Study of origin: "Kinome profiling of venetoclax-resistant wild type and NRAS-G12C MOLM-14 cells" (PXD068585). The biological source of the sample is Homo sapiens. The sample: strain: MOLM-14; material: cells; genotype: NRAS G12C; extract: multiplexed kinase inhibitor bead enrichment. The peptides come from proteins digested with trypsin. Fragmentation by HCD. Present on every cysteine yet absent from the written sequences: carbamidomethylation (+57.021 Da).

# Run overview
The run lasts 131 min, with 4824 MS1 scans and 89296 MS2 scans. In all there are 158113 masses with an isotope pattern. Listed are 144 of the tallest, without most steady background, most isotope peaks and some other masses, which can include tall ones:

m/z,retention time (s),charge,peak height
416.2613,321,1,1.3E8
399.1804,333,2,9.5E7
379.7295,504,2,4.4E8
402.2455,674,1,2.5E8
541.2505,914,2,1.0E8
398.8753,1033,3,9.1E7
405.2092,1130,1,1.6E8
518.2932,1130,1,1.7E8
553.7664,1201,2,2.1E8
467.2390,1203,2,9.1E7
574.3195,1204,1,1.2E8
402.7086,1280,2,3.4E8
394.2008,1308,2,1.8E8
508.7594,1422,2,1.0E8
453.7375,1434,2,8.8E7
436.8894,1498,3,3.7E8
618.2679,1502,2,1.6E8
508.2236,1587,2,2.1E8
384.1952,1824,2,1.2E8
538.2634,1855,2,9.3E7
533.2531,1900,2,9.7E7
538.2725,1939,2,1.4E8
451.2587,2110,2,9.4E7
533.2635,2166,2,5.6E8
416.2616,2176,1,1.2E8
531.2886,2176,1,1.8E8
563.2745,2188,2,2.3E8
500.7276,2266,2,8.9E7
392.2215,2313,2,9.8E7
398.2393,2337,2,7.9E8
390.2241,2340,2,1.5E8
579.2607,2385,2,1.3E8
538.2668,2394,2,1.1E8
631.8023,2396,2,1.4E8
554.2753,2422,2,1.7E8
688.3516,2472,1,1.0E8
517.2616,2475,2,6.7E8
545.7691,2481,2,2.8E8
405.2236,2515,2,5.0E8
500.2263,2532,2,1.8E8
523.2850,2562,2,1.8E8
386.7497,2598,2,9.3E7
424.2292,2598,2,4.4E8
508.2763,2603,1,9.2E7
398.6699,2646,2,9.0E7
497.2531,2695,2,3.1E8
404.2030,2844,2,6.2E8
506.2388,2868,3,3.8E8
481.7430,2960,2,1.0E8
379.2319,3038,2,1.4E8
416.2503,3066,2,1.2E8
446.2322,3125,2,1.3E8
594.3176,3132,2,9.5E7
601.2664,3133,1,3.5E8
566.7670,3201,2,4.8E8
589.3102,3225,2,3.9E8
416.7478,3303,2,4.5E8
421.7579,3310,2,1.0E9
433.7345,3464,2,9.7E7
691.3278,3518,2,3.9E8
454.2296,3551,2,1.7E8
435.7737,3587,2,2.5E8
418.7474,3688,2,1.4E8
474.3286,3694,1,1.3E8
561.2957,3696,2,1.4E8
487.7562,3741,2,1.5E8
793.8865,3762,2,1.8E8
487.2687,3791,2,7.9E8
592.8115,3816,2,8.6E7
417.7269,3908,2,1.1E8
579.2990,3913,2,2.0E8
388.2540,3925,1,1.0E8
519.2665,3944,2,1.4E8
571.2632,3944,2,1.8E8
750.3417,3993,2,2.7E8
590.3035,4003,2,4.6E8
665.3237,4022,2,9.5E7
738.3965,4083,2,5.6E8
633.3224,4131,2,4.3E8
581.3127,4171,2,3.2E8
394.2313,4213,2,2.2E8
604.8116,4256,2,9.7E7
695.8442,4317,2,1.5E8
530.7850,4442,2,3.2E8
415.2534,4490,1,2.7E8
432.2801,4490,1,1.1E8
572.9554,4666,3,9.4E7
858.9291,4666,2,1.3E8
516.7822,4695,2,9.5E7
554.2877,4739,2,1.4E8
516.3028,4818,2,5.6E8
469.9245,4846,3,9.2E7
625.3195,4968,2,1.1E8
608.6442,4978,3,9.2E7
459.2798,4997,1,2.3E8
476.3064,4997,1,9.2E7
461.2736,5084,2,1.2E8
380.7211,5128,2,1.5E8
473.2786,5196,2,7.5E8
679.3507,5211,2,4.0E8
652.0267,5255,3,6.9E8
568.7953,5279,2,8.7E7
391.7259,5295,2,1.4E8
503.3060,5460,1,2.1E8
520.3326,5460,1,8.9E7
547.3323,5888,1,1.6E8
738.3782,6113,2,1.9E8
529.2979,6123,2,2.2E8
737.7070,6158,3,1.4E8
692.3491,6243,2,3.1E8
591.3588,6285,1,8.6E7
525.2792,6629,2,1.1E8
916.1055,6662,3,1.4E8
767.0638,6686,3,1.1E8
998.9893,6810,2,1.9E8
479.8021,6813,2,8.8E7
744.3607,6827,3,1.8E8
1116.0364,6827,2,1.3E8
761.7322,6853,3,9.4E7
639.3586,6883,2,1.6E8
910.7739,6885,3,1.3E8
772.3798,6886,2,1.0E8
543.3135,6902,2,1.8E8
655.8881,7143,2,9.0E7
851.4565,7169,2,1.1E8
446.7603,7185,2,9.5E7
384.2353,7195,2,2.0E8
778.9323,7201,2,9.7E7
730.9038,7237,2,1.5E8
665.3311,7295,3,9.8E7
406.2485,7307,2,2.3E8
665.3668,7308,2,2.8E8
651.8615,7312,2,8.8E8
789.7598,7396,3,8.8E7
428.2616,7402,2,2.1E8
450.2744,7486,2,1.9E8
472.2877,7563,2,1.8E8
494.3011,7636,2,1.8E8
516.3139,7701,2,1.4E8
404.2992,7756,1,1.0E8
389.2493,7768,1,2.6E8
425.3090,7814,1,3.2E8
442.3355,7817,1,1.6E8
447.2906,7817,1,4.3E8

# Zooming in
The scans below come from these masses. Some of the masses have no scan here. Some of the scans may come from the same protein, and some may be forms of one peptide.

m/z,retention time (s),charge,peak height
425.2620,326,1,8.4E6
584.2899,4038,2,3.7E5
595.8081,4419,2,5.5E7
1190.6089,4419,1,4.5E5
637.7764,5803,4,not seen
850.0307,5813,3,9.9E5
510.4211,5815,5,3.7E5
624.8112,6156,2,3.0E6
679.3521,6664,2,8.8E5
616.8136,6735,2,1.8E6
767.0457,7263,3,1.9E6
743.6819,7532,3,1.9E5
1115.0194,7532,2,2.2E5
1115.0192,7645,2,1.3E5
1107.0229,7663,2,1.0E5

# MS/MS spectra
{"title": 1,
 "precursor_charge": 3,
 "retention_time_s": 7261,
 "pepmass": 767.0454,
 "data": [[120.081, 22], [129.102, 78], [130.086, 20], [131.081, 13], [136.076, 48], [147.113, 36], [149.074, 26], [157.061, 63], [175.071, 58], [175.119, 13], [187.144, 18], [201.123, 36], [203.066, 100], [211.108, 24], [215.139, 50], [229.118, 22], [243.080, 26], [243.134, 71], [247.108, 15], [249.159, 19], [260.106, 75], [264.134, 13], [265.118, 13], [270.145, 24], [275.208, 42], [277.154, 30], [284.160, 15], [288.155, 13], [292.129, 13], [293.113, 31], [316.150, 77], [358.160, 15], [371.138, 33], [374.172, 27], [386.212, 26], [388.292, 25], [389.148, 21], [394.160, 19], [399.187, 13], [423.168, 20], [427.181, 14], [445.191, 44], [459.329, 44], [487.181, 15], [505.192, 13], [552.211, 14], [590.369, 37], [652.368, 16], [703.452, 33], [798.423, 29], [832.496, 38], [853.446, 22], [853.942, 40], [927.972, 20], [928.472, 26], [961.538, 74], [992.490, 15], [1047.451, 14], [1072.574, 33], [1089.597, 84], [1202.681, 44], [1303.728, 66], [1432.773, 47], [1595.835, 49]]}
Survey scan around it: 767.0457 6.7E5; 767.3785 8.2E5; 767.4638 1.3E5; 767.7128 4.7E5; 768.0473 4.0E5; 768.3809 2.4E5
Potential peptides:
1. SDLEMQYETLQEELMALKK: near certain
Protein: Keratin, type I cytoskeletal 9 (KRT9, P35527) (or a close relative), a common contaminant
Peak identities: {"y1-H2O+": 129.102, "y1-NH3+": 130.086, "Y immonium": 136.076, "y1+": 147.113, "a2+": 175.071, "int(TL-CO)": 187.144, "int(DL-CO)": 201.123, "b2+": 203.066, "int(TL)": 215.139, "int(DL)": 229.118, "int(LE)": 243.134, "int(MQ)": 260.106, "int(QY-CO)": 264.134, "int(YE-CO)": 265.118, "y2+": 275.208, "a3+": 288.155, "int(QY)": 292.129, "int(YE)": 293.113, "b3+": 316.150, "int(DLE)": 358.160, "int(EMQ-H2O)": 371.138, "int(LEM)": 374.172, "y3+": 388.292, "int(EMQ)": 389.148, "int(YET)": 394.160, "int(MQY)": 423.168, "b4-H2O+": 427.181, "b4+": 445.191, "y4+": 459.329, "int(EMQY)": 552.211, "y5+": 590.369, "y11++": 652.368, "y6+": 703.452, "y13++": 798.423, "y7+": 832.496, "y14-H2O++": 853.446, "y14-NH3++": 853.942, "y15++": 927.972, "y15++ M+1": 928.472, "y8+": 961.538, "y16++": 992.490, "y9-NH3+": 1072.574, "y9+": 1089.597, "y10+": 1202.681, "y11+": 1303.728, "y12+": 1432.773, "y13+": 1595.835}

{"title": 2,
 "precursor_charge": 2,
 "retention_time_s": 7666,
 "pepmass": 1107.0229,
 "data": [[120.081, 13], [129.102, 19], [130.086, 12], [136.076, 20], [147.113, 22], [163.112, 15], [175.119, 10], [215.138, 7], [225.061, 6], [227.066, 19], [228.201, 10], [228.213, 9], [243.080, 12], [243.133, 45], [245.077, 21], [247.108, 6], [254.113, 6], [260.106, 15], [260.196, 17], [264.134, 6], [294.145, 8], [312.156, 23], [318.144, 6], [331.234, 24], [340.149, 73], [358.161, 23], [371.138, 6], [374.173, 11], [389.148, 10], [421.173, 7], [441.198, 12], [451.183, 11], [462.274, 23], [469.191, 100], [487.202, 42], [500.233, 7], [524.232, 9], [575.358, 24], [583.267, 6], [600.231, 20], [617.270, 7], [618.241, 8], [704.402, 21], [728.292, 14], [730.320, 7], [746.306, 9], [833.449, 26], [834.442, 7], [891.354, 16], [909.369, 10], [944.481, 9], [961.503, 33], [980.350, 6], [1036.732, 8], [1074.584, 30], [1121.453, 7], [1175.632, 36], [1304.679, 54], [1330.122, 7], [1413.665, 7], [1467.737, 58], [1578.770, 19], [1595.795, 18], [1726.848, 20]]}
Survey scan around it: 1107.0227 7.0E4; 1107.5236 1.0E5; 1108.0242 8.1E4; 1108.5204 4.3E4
Potential peptides:
1. (ac)-SDLEMQYETLQEELMALK: toss-up
Protein: Keratin, type I cytoskeletal 9 (KRT9, P35527) (or a close relative), a common contaminant, if the peptide is right
Peak identities: {"y1-H2O+": 129.102, "y1-NH3+": 130.086, "Y immonium": 136.076, "y1+": 147.113, "int(TL)": 215.138, "b2-H2O+": 227.066, "int(LE)": 243.133, "b2+": 245.077, "int(MQ)": 260.106, "y2+": 260.196, "y3+": 331.234, "b3-H2O+": 340.149, "b3+": 358.161, "int(EMQ-H2O)": 371.138, "int(LEM)": 374.173, "int(EMQ)": 389.148, "int(QYE)": 421.173, "y4+": 462.274, "b4-H2O+": 469.191, "b4+": 487.202, "int(LQEE)": 500.233, "y5+": 575.358, "b5-H2O+": 600.231, "b5+": 618.241, "y6+": 704.402, "b6-H2O+": 728.292, "b6+": 746.306, "y7+": 833.449, "b7-H2O+": 891.354, "b7+": 909.369, "y8-NH3+": 944.481, "y8+": 961.503, "y9+": 1074.584, "b9-H2O+": 1121.453, "y10+": 1175.632, "y11+": 1304.679, "y12+": 1467.737, "y13-NH3+": 1578.770, "y13+": 1595.795, "y14+": 1726.848}

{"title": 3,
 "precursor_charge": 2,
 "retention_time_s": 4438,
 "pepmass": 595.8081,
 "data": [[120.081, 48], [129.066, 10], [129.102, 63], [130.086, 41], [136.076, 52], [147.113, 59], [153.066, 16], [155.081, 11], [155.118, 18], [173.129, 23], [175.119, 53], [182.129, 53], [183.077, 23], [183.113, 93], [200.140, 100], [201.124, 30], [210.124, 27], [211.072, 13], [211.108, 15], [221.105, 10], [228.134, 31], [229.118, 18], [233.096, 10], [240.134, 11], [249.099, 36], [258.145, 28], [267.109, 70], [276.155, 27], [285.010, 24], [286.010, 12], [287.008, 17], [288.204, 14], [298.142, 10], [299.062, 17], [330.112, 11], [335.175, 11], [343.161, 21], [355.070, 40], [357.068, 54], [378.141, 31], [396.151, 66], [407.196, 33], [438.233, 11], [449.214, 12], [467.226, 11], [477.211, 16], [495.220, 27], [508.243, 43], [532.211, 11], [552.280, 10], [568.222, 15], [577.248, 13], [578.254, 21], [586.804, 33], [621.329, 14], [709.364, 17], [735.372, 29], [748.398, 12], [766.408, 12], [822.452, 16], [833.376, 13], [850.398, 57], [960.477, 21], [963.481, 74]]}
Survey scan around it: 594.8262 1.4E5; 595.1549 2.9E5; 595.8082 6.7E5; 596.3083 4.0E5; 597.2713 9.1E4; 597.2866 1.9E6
Potential peptides:
1. QVLDNLTMEK: near certain
Protein: Keratin, type I cytoskeletal 9 (KRT9, P35527) (or a close relative), a common contaminant
Peak identities: {"y1-H2O+": 129.102, "y1-NH3+": 130.086, "y1+": 147.113, "a2+": 200.140, "b2-H2O+": 210.124, "b2-NH3+": 211.108, "b2+": 228.134, "y2-H2O+": 258.145, "y2+": 276.155, "int(LDN)": 343.161, "y3+": 407.196, "b4-H2O+": 438.233, "y4+": 508.243, "b5-H2O+": 552.280, "parent-H2O++": 586.804, "y5+": 621.329, "y6+": 735.372, "b7-H2O+": 766.408, "y7-NH3+": 833.376, "y7+": 850.398, "y8+": 963.481}

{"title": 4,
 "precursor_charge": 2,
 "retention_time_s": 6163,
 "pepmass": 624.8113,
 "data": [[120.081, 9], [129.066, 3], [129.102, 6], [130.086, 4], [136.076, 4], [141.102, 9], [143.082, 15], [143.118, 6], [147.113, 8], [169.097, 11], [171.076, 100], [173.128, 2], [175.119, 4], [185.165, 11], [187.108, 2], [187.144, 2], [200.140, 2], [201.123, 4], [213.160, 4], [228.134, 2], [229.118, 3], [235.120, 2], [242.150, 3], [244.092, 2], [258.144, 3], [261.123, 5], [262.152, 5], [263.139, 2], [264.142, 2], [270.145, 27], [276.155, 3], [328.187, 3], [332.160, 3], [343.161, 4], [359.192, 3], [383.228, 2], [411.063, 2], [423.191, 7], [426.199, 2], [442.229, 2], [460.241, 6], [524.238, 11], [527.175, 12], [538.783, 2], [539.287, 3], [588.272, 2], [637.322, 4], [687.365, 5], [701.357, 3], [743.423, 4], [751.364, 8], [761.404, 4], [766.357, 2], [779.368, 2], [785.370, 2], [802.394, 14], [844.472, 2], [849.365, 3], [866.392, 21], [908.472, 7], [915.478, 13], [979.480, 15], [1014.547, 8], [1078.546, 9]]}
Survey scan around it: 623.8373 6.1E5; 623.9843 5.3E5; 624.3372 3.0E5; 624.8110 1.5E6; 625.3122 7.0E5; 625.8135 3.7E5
Potential peptides:
1. (ac)-QVLDNLTM(ox)EK: very likely
Protein: Keratin, type I cytoskeletal 9 (KRT9, P35527) (or a close relative), a common contaminant
Peak identities: {"y1-H2O+": 129.102, "y1-NH3+": 130.086, "a1+": 143.082, "y1+": 147.113, "b1+": 171.076, "int(VL-CO)": 185.165, "int(NL-CO)": 200.140, "int(LD-CO)": 201.123, "int(VL)": 213.160, "int(NL)": 228.134, "int(LD)": 229.118, "a2+": 242.150, "y2-H2O+": 258.144, "b2+": 270.145, "y2+": 276.155, "int(VLD)": 328.187, "int(LDN)": 343.161, "y3-CH4SO+": 359.192, "b3+": 383.228, "y3+": 423.191, "int(VLDN)": 442.229, "y4-CH4SO+": 460.241, "y4+": 524.238, "y5+": 637.322, "y6-CH4SO+": 687.365, "y6+": 751.364, "y7-CH4SO+": 802.394, "y7-NH3+": 849.365, "y7+": 866.392, "y8-CH4SO+": 915.478, "y8+": 979.480, "y9-CH4SO+": 1014.547, "y9+": 1078.546}

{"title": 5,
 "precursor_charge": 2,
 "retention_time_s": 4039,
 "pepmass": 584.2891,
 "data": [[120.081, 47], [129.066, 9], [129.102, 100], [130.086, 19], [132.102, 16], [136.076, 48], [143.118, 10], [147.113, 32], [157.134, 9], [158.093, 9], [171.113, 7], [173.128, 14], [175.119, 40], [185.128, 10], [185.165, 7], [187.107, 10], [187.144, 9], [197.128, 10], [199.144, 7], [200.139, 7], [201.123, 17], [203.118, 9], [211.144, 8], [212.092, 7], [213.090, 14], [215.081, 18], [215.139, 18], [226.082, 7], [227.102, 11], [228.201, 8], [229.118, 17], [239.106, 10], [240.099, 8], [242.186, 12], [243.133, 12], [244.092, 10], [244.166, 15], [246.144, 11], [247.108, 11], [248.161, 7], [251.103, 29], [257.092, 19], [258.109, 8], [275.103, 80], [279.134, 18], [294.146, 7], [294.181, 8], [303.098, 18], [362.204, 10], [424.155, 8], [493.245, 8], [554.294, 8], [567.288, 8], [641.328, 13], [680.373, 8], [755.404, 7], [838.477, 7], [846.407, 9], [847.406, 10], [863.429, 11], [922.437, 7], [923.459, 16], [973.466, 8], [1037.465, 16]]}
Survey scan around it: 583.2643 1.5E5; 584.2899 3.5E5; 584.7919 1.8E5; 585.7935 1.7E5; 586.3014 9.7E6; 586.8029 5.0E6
Potential peptides:
1. IKFEM(ox)EQNL: long shot
Protein: Keratin, type I cytoskeletal 9 (KRT9, P35527) (or a close relative), a common contaminant, if the peptide is right
Peak identities: {"F immonium": 120.081, "y1+": 132.102, "y2-NH3+": 229.118, "b2+": 242.186, "y2+": 246.144, "b7+": 922.437, "y8-NH3+": 1037.465}

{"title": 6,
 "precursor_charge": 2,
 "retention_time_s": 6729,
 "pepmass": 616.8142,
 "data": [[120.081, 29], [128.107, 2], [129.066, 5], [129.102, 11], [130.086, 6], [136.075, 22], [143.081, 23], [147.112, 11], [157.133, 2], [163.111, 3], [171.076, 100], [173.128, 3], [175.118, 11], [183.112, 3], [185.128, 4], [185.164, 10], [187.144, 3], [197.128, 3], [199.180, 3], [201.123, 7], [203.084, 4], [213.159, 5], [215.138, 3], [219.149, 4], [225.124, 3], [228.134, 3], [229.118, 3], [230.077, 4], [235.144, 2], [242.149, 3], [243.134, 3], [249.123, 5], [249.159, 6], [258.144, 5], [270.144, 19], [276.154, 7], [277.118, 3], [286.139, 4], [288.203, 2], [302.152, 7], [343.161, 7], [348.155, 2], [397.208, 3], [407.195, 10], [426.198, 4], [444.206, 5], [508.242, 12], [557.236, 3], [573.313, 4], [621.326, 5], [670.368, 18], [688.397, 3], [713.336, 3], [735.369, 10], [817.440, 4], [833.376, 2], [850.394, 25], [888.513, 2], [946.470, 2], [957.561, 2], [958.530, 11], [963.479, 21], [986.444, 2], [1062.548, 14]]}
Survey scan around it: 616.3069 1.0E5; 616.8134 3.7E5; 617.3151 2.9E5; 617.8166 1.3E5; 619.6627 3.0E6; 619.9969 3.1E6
Against scan 4, this peptide measures about 15.99 Da lighter. Recurring here: that scan's b1+, b2+, y1+ and y2+. Shifted by that mass: that scan's y3+ to 407.195, y4+ to 508.242, y5+ to 621.326, y6+ to 735.369, y7+ to 850.394.
Potential peptides:
1. (ac)-QVLDNLTMEK: very likely
Protein: Keratin, type I cytoskeletal 9 (KRT9, P35527) (or a close relative), a common contaminant
Peak identities: {"y1-H2O+": 129.102, "y1-NH3+": 130.086, "a1+": 143.081, "y1+": 147.112, "b1+": 171.076, "int(VL-CO)": 185.164, "int(LT-CO)": 187.144, "int(LT-H2O)": 197.128, "int(LD-CO)": 201.123, "int(VL)": 213.159, "int(LT)": 215.138, "int(NL)": 228.134, "int(LD)": 229.118, "int(DN)": 230.077, "a2+": 242.149, "y2-H2O+": 258.144, "b2+": 270.144, "y2+": 276.154, "int(LDN)": 343.161, "y3+": 407.195, "int(DNLT)": 444.206, "y4+": 508.242, "y5+": 621.326, "y6+": 735.369, "y7-NH3+": 833.376, "y7+": 850.394, "y8+": 963.479, "y9+": 1062.548}

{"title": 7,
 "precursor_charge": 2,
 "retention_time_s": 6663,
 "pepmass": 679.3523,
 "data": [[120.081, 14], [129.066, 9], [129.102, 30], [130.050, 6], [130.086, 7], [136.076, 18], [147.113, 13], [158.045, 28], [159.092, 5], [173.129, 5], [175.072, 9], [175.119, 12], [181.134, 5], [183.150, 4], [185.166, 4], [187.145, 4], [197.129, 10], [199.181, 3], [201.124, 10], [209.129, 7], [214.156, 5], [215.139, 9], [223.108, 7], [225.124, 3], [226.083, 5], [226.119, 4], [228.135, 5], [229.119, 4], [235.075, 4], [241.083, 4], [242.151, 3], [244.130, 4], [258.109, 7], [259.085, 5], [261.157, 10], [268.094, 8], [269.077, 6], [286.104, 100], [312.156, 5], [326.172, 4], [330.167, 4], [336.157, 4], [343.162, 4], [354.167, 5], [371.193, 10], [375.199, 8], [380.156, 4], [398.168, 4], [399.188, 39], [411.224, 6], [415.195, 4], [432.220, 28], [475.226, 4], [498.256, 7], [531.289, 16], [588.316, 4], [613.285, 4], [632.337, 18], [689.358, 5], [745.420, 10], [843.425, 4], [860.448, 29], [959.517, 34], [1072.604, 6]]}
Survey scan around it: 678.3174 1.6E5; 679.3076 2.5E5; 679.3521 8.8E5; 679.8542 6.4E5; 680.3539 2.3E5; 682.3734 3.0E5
Potential peptides:
1. (ac)-DQIVDLTVGNNK: very likely
Protein: Keratin, type I cytoskeletal 9 (KRT9, P35527) (or a close relative), a common contaminant
Peak identities: {"y1-H2O+": 129.102, "a1+": 130.050, "y1-NH3+": 130.086, "y1+": 147.113, "b1+": 158.045, "int(TV-CO)": 173.129, "int(LT-CO)": 187.145, "int(LT-H2O)": 197.129, "int(TV)": 201.124, "int(QI-CO)": 214.156, "int(LT)": 215.139, "int(DL)": 229.119, "int(QI)": 242.151, "y2-NH3+": 244.130, "a2+": 258.109, "y2+": 261.157, "b2-H2O+": 268.094, "b2-NH3+": 269.077, "b2+": 286.104, "int(DLT-H2O)": 312.156, "int(DLT)": 330.167, "a3+": 371.193, "y3+": 375.199, "b3+": 399.188, "y4-NH3+": 415.195, "y4+": 432.220, "b4+": 498.256, "y5+": 531.289, "b5+": 613.285, "y6+": 632.337, "y7+": 745.420, "y8-NH3+": 843.425, "y8+": 860.448, "y9+": 959.517, "y10+": 1072.604}

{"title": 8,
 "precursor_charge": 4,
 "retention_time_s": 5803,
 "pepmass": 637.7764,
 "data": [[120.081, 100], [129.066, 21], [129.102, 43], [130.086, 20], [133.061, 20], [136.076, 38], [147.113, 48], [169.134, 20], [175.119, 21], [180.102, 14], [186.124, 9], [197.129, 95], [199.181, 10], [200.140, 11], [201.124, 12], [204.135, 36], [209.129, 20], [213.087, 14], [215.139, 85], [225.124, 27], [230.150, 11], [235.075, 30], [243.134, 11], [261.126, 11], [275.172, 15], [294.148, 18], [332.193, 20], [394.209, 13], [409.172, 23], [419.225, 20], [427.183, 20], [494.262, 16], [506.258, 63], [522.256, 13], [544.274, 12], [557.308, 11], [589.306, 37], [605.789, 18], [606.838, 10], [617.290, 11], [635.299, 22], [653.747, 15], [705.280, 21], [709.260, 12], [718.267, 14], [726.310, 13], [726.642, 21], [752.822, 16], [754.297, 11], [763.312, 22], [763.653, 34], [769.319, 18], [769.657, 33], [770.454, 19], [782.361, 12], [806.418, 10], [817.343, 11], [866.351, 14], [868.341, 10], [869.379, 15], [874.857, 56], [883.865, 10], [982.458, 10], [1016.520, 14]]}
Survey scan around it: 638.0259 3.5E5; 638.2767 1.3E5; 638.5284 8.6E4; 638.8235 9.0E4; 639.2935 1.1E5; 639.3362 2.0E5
Potential peptides:
1. EIETYHNLLEGGQEDFESSGAGK with a potassium ion in place of a proton (+37.956 Da); the site is not settled: very likely
Protein: Keratin, type I cytoskeletal 9 (KRT9, P35527) (or a close relative), a common contaminant
Peak identities: {"F immonium": 120.081, "int(GA)": 129.066, "y1-H2O+": 129.102, "y1-NH3+": 130.086, "Y immonium": 136.076, "y1+": 147.113, "y2-H2O+": 186.124, "y2+": 204.135, "a2+": 215.139, "b2-H2O+": 225.124, "b2+": 243.134, "y3+": 275.172, "y4+": 332.193, "y5+": 419.225, "y6+": 506.258, "y7-H2O+": 617.290, "y7+": 635.299, "y13++": 653.747, "y14-H2O++": 709.260, "y14++": 718.267, "y20+++": 726.310, "y20+++ M+1": 726.642, "y21+++": 769.319, "y21+++ M+1": 769.657, "y8+": 782.361, "b14-H2O++": 817.343, "b7-H2O+": 869.379, "b15-H2O++": 874.857, "b15++": 883.865, "b8-H2O+": 982.458}

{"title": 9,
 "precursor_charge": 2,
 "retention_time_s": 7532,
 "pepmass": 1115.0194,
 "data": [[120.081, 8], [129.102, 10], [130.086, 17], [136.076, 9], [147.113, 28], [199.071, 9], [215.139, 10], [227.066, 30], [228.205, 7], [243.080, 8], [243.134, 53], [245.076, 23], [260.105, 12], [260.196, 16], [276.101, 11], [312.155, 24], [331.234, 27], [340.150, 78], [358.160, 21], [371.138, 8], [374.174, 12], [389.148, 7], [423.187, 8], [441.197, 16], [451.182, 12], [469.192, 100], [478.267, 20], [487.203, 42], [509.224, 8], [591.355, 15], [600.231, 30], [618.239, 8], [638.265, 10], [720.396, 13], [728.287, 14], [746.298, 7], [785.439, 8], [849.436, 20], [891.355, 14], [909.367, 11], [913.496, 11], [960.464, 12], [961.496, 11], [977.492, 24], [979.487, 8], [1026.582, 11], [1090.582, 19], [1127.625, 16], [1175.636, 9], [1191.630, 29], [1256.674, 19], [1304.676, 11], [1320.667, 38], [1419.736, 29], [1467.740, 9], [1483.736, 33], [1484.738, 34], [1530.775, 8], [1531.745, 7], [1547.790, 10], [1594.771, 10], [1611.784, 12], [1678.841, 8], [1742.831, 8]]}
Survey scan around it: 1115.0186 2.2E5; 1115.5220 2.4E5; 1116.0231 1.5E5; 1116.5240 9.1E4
Potential peptides:
1. (ac)-SDLEMQYETLQEELM(ox)ALK: likely
Protein: Keratin, type I cytoskeletal 9 (KRT9, P35527) (or a close relative), a common contaminant, if the peptide is right
Peak identities: {"y1-H2O+": 129.102, "y1-NH3+": 130.086, "Y immonium": 136.076, "y1+": 147.113, "int(TL)": 215.139, "b2-H2O+": 227.066, "int(LE)": 243.134, "b2+": 245.076, "int(MQ)": 260.105, "y2+": 260.196, "y3+": 331.234, "b3-H2O+": 340.150, "b3+": 358.160, "int(EMQ-H2O)": 371.138, "int(LEM)": 374.174, "int(EMQ)": 389.148, "b4-H2O+": 469.192, "y4+": 478.267, "b4+": 487.203, "y5+": 591.355, "b5-H2O+": 600.231, "b5+": 618.239, "y6+": 720.396, "b6-H2O+": 728.287, "b6+": 746.298, "y7-CH4SO+": 785.439, "y7+": 849.436, "b7-H2O+": 891.355, "b7+": 909.367, "y8-CH4SO+": 913.496, "y8-NH3+": 960.464, "y8+": 977.492, "y9-CH4SO+": 1026.582, "y9+": 1090.582, "y10-CH4SO+": 1127.625, "y10+": 1191.630, "y11-CH4SO+": 1256.674, "y11+": 1320.667, "y12-CH4SO+": 1419.736, "y12+": 1483.736, "y12+ M+1": 1484.738, "y13-CH4SO+": 1547.790, "y13-NH3+": 1594.771, "y13+": 1611.784, "y14-CH4SO+": 1678.841, "y14+": 1742.831}

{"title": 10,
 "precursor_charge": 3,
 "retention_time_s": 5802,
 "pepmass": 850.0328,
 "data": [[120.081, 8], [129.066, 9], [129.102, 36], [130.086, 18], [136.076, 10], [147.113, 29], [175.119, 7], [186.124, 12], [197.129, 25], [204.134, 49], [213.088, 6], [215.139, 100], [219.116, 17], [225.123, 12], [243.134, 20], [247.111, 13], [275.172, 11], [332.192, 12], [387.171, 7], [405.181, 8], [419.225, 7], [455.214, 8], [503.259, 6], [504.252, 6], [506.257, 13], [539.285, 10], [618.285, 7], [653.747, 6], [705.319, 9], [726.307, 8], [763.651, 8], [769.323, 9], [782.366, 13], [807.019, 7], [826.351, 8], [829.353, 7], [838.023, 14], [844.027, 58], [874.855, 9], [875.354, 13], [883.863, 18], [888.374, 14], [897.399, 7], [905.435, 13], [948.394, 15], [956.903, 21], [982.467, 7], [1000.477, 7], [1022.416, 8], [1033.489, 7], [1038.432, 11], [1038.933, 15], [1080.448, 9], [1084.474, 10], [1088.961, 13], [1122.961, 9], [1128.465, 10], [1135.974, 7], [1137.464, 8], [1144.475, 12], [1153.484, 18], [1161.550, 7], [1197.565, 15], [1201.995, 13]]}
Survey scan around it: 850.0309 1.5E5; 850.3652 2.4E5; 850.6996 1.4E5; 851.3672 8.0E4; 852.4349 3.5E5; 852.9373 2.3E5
The same neutral mass as scan 8, in a different charge state and at about the same time. Shared peaks include scan 8's y3+, y4+, y5+, y6+, y8+, y13++, y20+++ and y21+++.
Potential peptides:
1. EIETYHNLLEGGQEDFESSGAGK and a potassium ion in place of a proton (+37.956 Da), position not fixed by the fragments: very likely
Protein: Keratin, type I cytoskeletal 9 (KRT9, P35527) (or a close relative), a common contaminant
Peak identities: {"F immonium": 120.081, "int(GA)": 129.066, "y1-H2O+": 129.102, "y1-NH3+": 130.086, "Y immonium": 136.076, "y1+": 147.113, "y2-H2O+": 186.124, "y2+": 204.134, "a2+": 215.139, "b2-H2O+": 225.123, "b2+": 243.134, "y3+": 275.172, "y4+": 332.192, "b6++": 387.171, "y5+": 419.225, "b4-H2O+": 455.214, "y6+": 506.257, "b5-H2O+": 618.285, "y13++": 653.747, "y20+++": 726.307, "y21+++": 769.323, "y8+": 782.366, "y22+++": 807.019, "b14++": 826.351, "parent-H2O+++": 844.027, "b15-H2O++": 874.855, "b15-NH3++": 875.354, "b15++": 883.863, "y17++": 888.374, "y9+": 897.399, "b16-H2O++": 948.394, "y18++": 956.903, "b8-H2O+": 982.467, "b8+": 1000.477, "y19++": 1038.432, "y19++ M+1": 1038.933, "y20-NH3++": 1080.448, "y20++": 1088.961, "b20-H2O++": 1128.465, "b20++": 1137.464, "y21-H2O++": 1144.475, "y21++": 1153.484}

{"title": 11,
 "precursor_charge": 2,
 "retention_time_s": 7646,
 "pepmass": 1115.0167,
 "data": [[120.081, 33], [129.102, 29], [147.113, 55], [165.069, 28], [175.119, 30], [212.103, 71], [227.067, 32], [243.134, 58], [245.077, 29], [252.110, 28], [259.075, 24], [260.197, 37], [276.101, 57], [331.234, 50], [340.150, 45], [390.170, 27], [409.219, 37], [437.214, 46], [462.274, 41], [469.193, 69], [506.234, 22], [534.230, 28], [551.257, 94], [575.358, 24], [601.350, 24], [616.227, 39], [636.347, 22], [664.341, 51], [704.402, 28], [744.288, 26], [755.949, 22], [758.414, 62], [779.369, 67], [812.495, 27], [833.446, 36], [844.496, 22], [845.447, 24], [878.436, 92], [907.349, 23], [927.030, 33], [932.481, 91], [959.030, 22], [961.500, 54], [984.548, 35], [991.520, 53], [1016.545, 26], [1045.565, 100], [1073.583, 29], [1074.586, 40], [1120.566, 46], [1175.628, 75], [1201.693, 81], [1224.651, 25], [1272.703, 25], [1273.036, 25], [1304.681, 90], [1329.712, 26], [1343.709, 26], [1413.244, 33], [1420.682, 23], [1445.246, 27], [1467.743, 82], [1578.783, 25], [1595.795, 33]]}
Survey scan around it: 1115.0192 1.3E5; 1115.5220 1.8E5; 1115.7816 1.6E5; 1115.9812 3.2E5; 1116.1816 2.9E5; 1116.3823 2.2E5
Potential peptides:
1. (ac)-SDLEM(ox)QYETLQEELMALK: long shot
Protein: Keratin, type I cytoskeletal 9 (KRT9, P35527) (or a close relative), a common contaminant, if the peptide is right
Peak identities: {"y1-H2O+": 129.102, "y1+": 147.113, "b2-H2O+": 227.067, "b2+": 245.077, "y2+": 260.197, "y3+": 331.234, "b3-H2O+": 340.150, "int(LEM(ox))": 390.170, "y4+": 462.274, "b4-H2O+": 469.193, "y5+": 575.358, "b5-H2O+": 616.227, "y6+": 704.402, "b6-H2O+": 744.288, "y7+": 833.446, "b7-H2O+": 907.349, "y8+": 961.500, "y9+": 1074.586, "y10+": 1175.628, "y11+": 1304.681, "y12+": 1467.743, "y13-NH3+": 1578.783, "y13+": 1595.795}

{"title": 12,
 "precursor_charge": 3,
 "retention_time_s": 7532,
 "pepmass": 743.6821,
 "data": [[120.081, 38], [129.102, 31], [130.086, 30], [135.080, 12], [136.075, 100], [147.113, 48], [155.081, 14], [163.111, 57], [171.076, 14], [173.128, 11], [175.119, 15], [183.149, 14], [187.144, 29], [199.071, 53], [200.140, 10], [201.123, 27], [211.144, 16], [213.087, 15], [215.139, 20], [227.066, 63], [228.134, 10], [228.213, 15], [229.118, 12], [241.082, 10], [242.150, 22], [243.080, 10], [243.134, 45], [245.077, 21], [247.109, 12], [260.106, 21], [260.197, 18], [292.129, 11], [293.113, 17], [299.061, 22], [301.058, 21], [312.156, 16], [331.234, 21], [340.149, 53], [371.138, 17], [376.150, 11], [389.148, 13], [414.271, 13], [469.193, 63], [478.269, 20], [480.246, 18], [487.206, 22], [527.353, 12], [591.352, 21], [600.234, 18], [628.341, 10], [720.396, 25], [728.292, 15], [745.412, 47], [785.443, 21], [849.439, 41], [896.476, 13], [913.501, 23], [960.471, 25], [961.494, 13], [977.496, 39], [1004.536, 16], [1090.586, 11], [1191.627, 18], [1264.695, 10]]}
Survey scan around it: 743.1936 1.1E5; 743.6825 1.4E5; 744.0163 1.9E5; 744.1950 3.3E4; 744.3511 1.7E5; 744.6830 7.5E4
Potential peptides:
1. (ac)-SDLEMQYETLQEELM(ox)ALK: likely
Protein: Keratin, type I cytoskeletal 9 (KRT9, P35527) (or a close relative), a common contaminant, if the peptide is right
Peak identities: {"y1-H2O+": 129.102, "y1-NH3+": 130.086, "Y immonium": 136.075, "y1+": 147.113, "int(TL-CO)": 187.144, "int(DL-CO)": 201.123, "int(TL)": 215.139, "b2-H2O+": 227.066, "int(DL)": 229.118, "int(LQ)": 242.150, "int(LE)": 243.134, "b2+": 245.077, "int(MQ)": 260.106, "y2+": 260.197, "int(QY)": 292.129, "int(YE)": 293.113, "y3+": 331.234, "b3-H2O+": 340.149, "int(EMQ-H2O)": 371.138, "int(EMQ)": 389.148, "y4-CH4SO+": 414.271, "b4-H2O+": 469.193, "y4+": 478.269, "y8-H2O++": 480.246, "b4+": 487.206, "y5-CH4SO+": 527.353, "y5+": 591.352, "b5-H2O+": 600.234, "y6+": 720.396, "b6-H2O+": 728.292, "y7-CH4SO+": 785.443, "y7+": 849.439, "y8-CH4SO+": 913.501, "y8-NH3+": 960.471, "y8+": 977.496, "y9+": 1090.586, "y10+": 1191.627}

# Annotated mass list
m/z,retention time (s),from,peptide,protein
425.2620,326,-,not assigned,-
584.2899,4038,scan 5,IKFEM(ox)EQNL (only a guess),"KRT9 (or a close relative), a contaminant, if the peptide is right"
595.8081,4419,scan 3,QVLDNLTMEK,"KRT9 (or a close relative), a contaminant"
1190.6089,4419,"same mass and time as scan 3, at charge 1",QVLDNLTMEK,"KRT9 (or a close relative), a contaminant"
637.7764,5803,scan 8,"EIETYHNLLEGGQEDFESSGAGK plus a potassium ion in place of a proton (+37.956 Da), site not determined","KRT9 (or a close relative), a contaminant"
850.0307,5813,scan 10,EIETYHNLLEGGQEDFESSGAGK + a potassium ion in place of a proton (+37.956 Da) (site open),"KRT9 (or a close relative), a contaminant"
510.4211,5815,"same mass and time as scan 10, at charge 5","EIETYHNLLEGGQEDFESSGAGK, carrying a potassium ion in place of a proton (+37.956 Da) at an undetermined site","KRT9 (or a close relative), a contaminant"
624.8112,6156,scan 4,(ac)-QVLDNLTM(ox)EK,"KRT9 (or a close relative), a contaminant"
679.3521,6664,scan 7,(ac)-DQIVDLTVGNNK,"KRT9 (or a close relative), a contaminant"
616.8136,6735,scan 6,(ac)-QVLDNLTMEK,"KRT9 (or a close relative), a contaminant"
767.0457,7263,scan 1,SDLEMQYETLQEELMALKK,"KRT9 (or a close relative), a contaminant"
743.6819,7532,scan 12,(ac)-SDLEMQYETLQEELM(ox)ALK (uncertain),"KRT9 (or a close relative), a contaminant, if the peptide is right"
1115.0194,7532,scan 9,(ac)-SDLEMQYETLQEELM(ox)ALK (uncertain),"KRT9 (or a close relative), a contaminant, if the peptide is right"
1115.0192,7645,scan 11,(ac)-SDLEM(ox)QYETLQEELMALK (only a guess),"KRT9 (or a close relative), a contaminant, if the peptide is right"
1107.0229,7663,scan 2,(ac)-SDLEMQYETLQEELMALK (uncertain),"KRT9 (or a close relative), a contaminant, if the peptide is right"

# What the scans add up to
- Scans 1, 3, 4, 6, 7, 8 and 10: 4 peptides of Keratin, type I cytoskeletal 9 (KRT9, P35527), a common contaminant. These scans cover residues 213-224, 262-290 and 450-472 of its 623 residues. Scans 2, 5, 9, 11 and 12 may belong here too.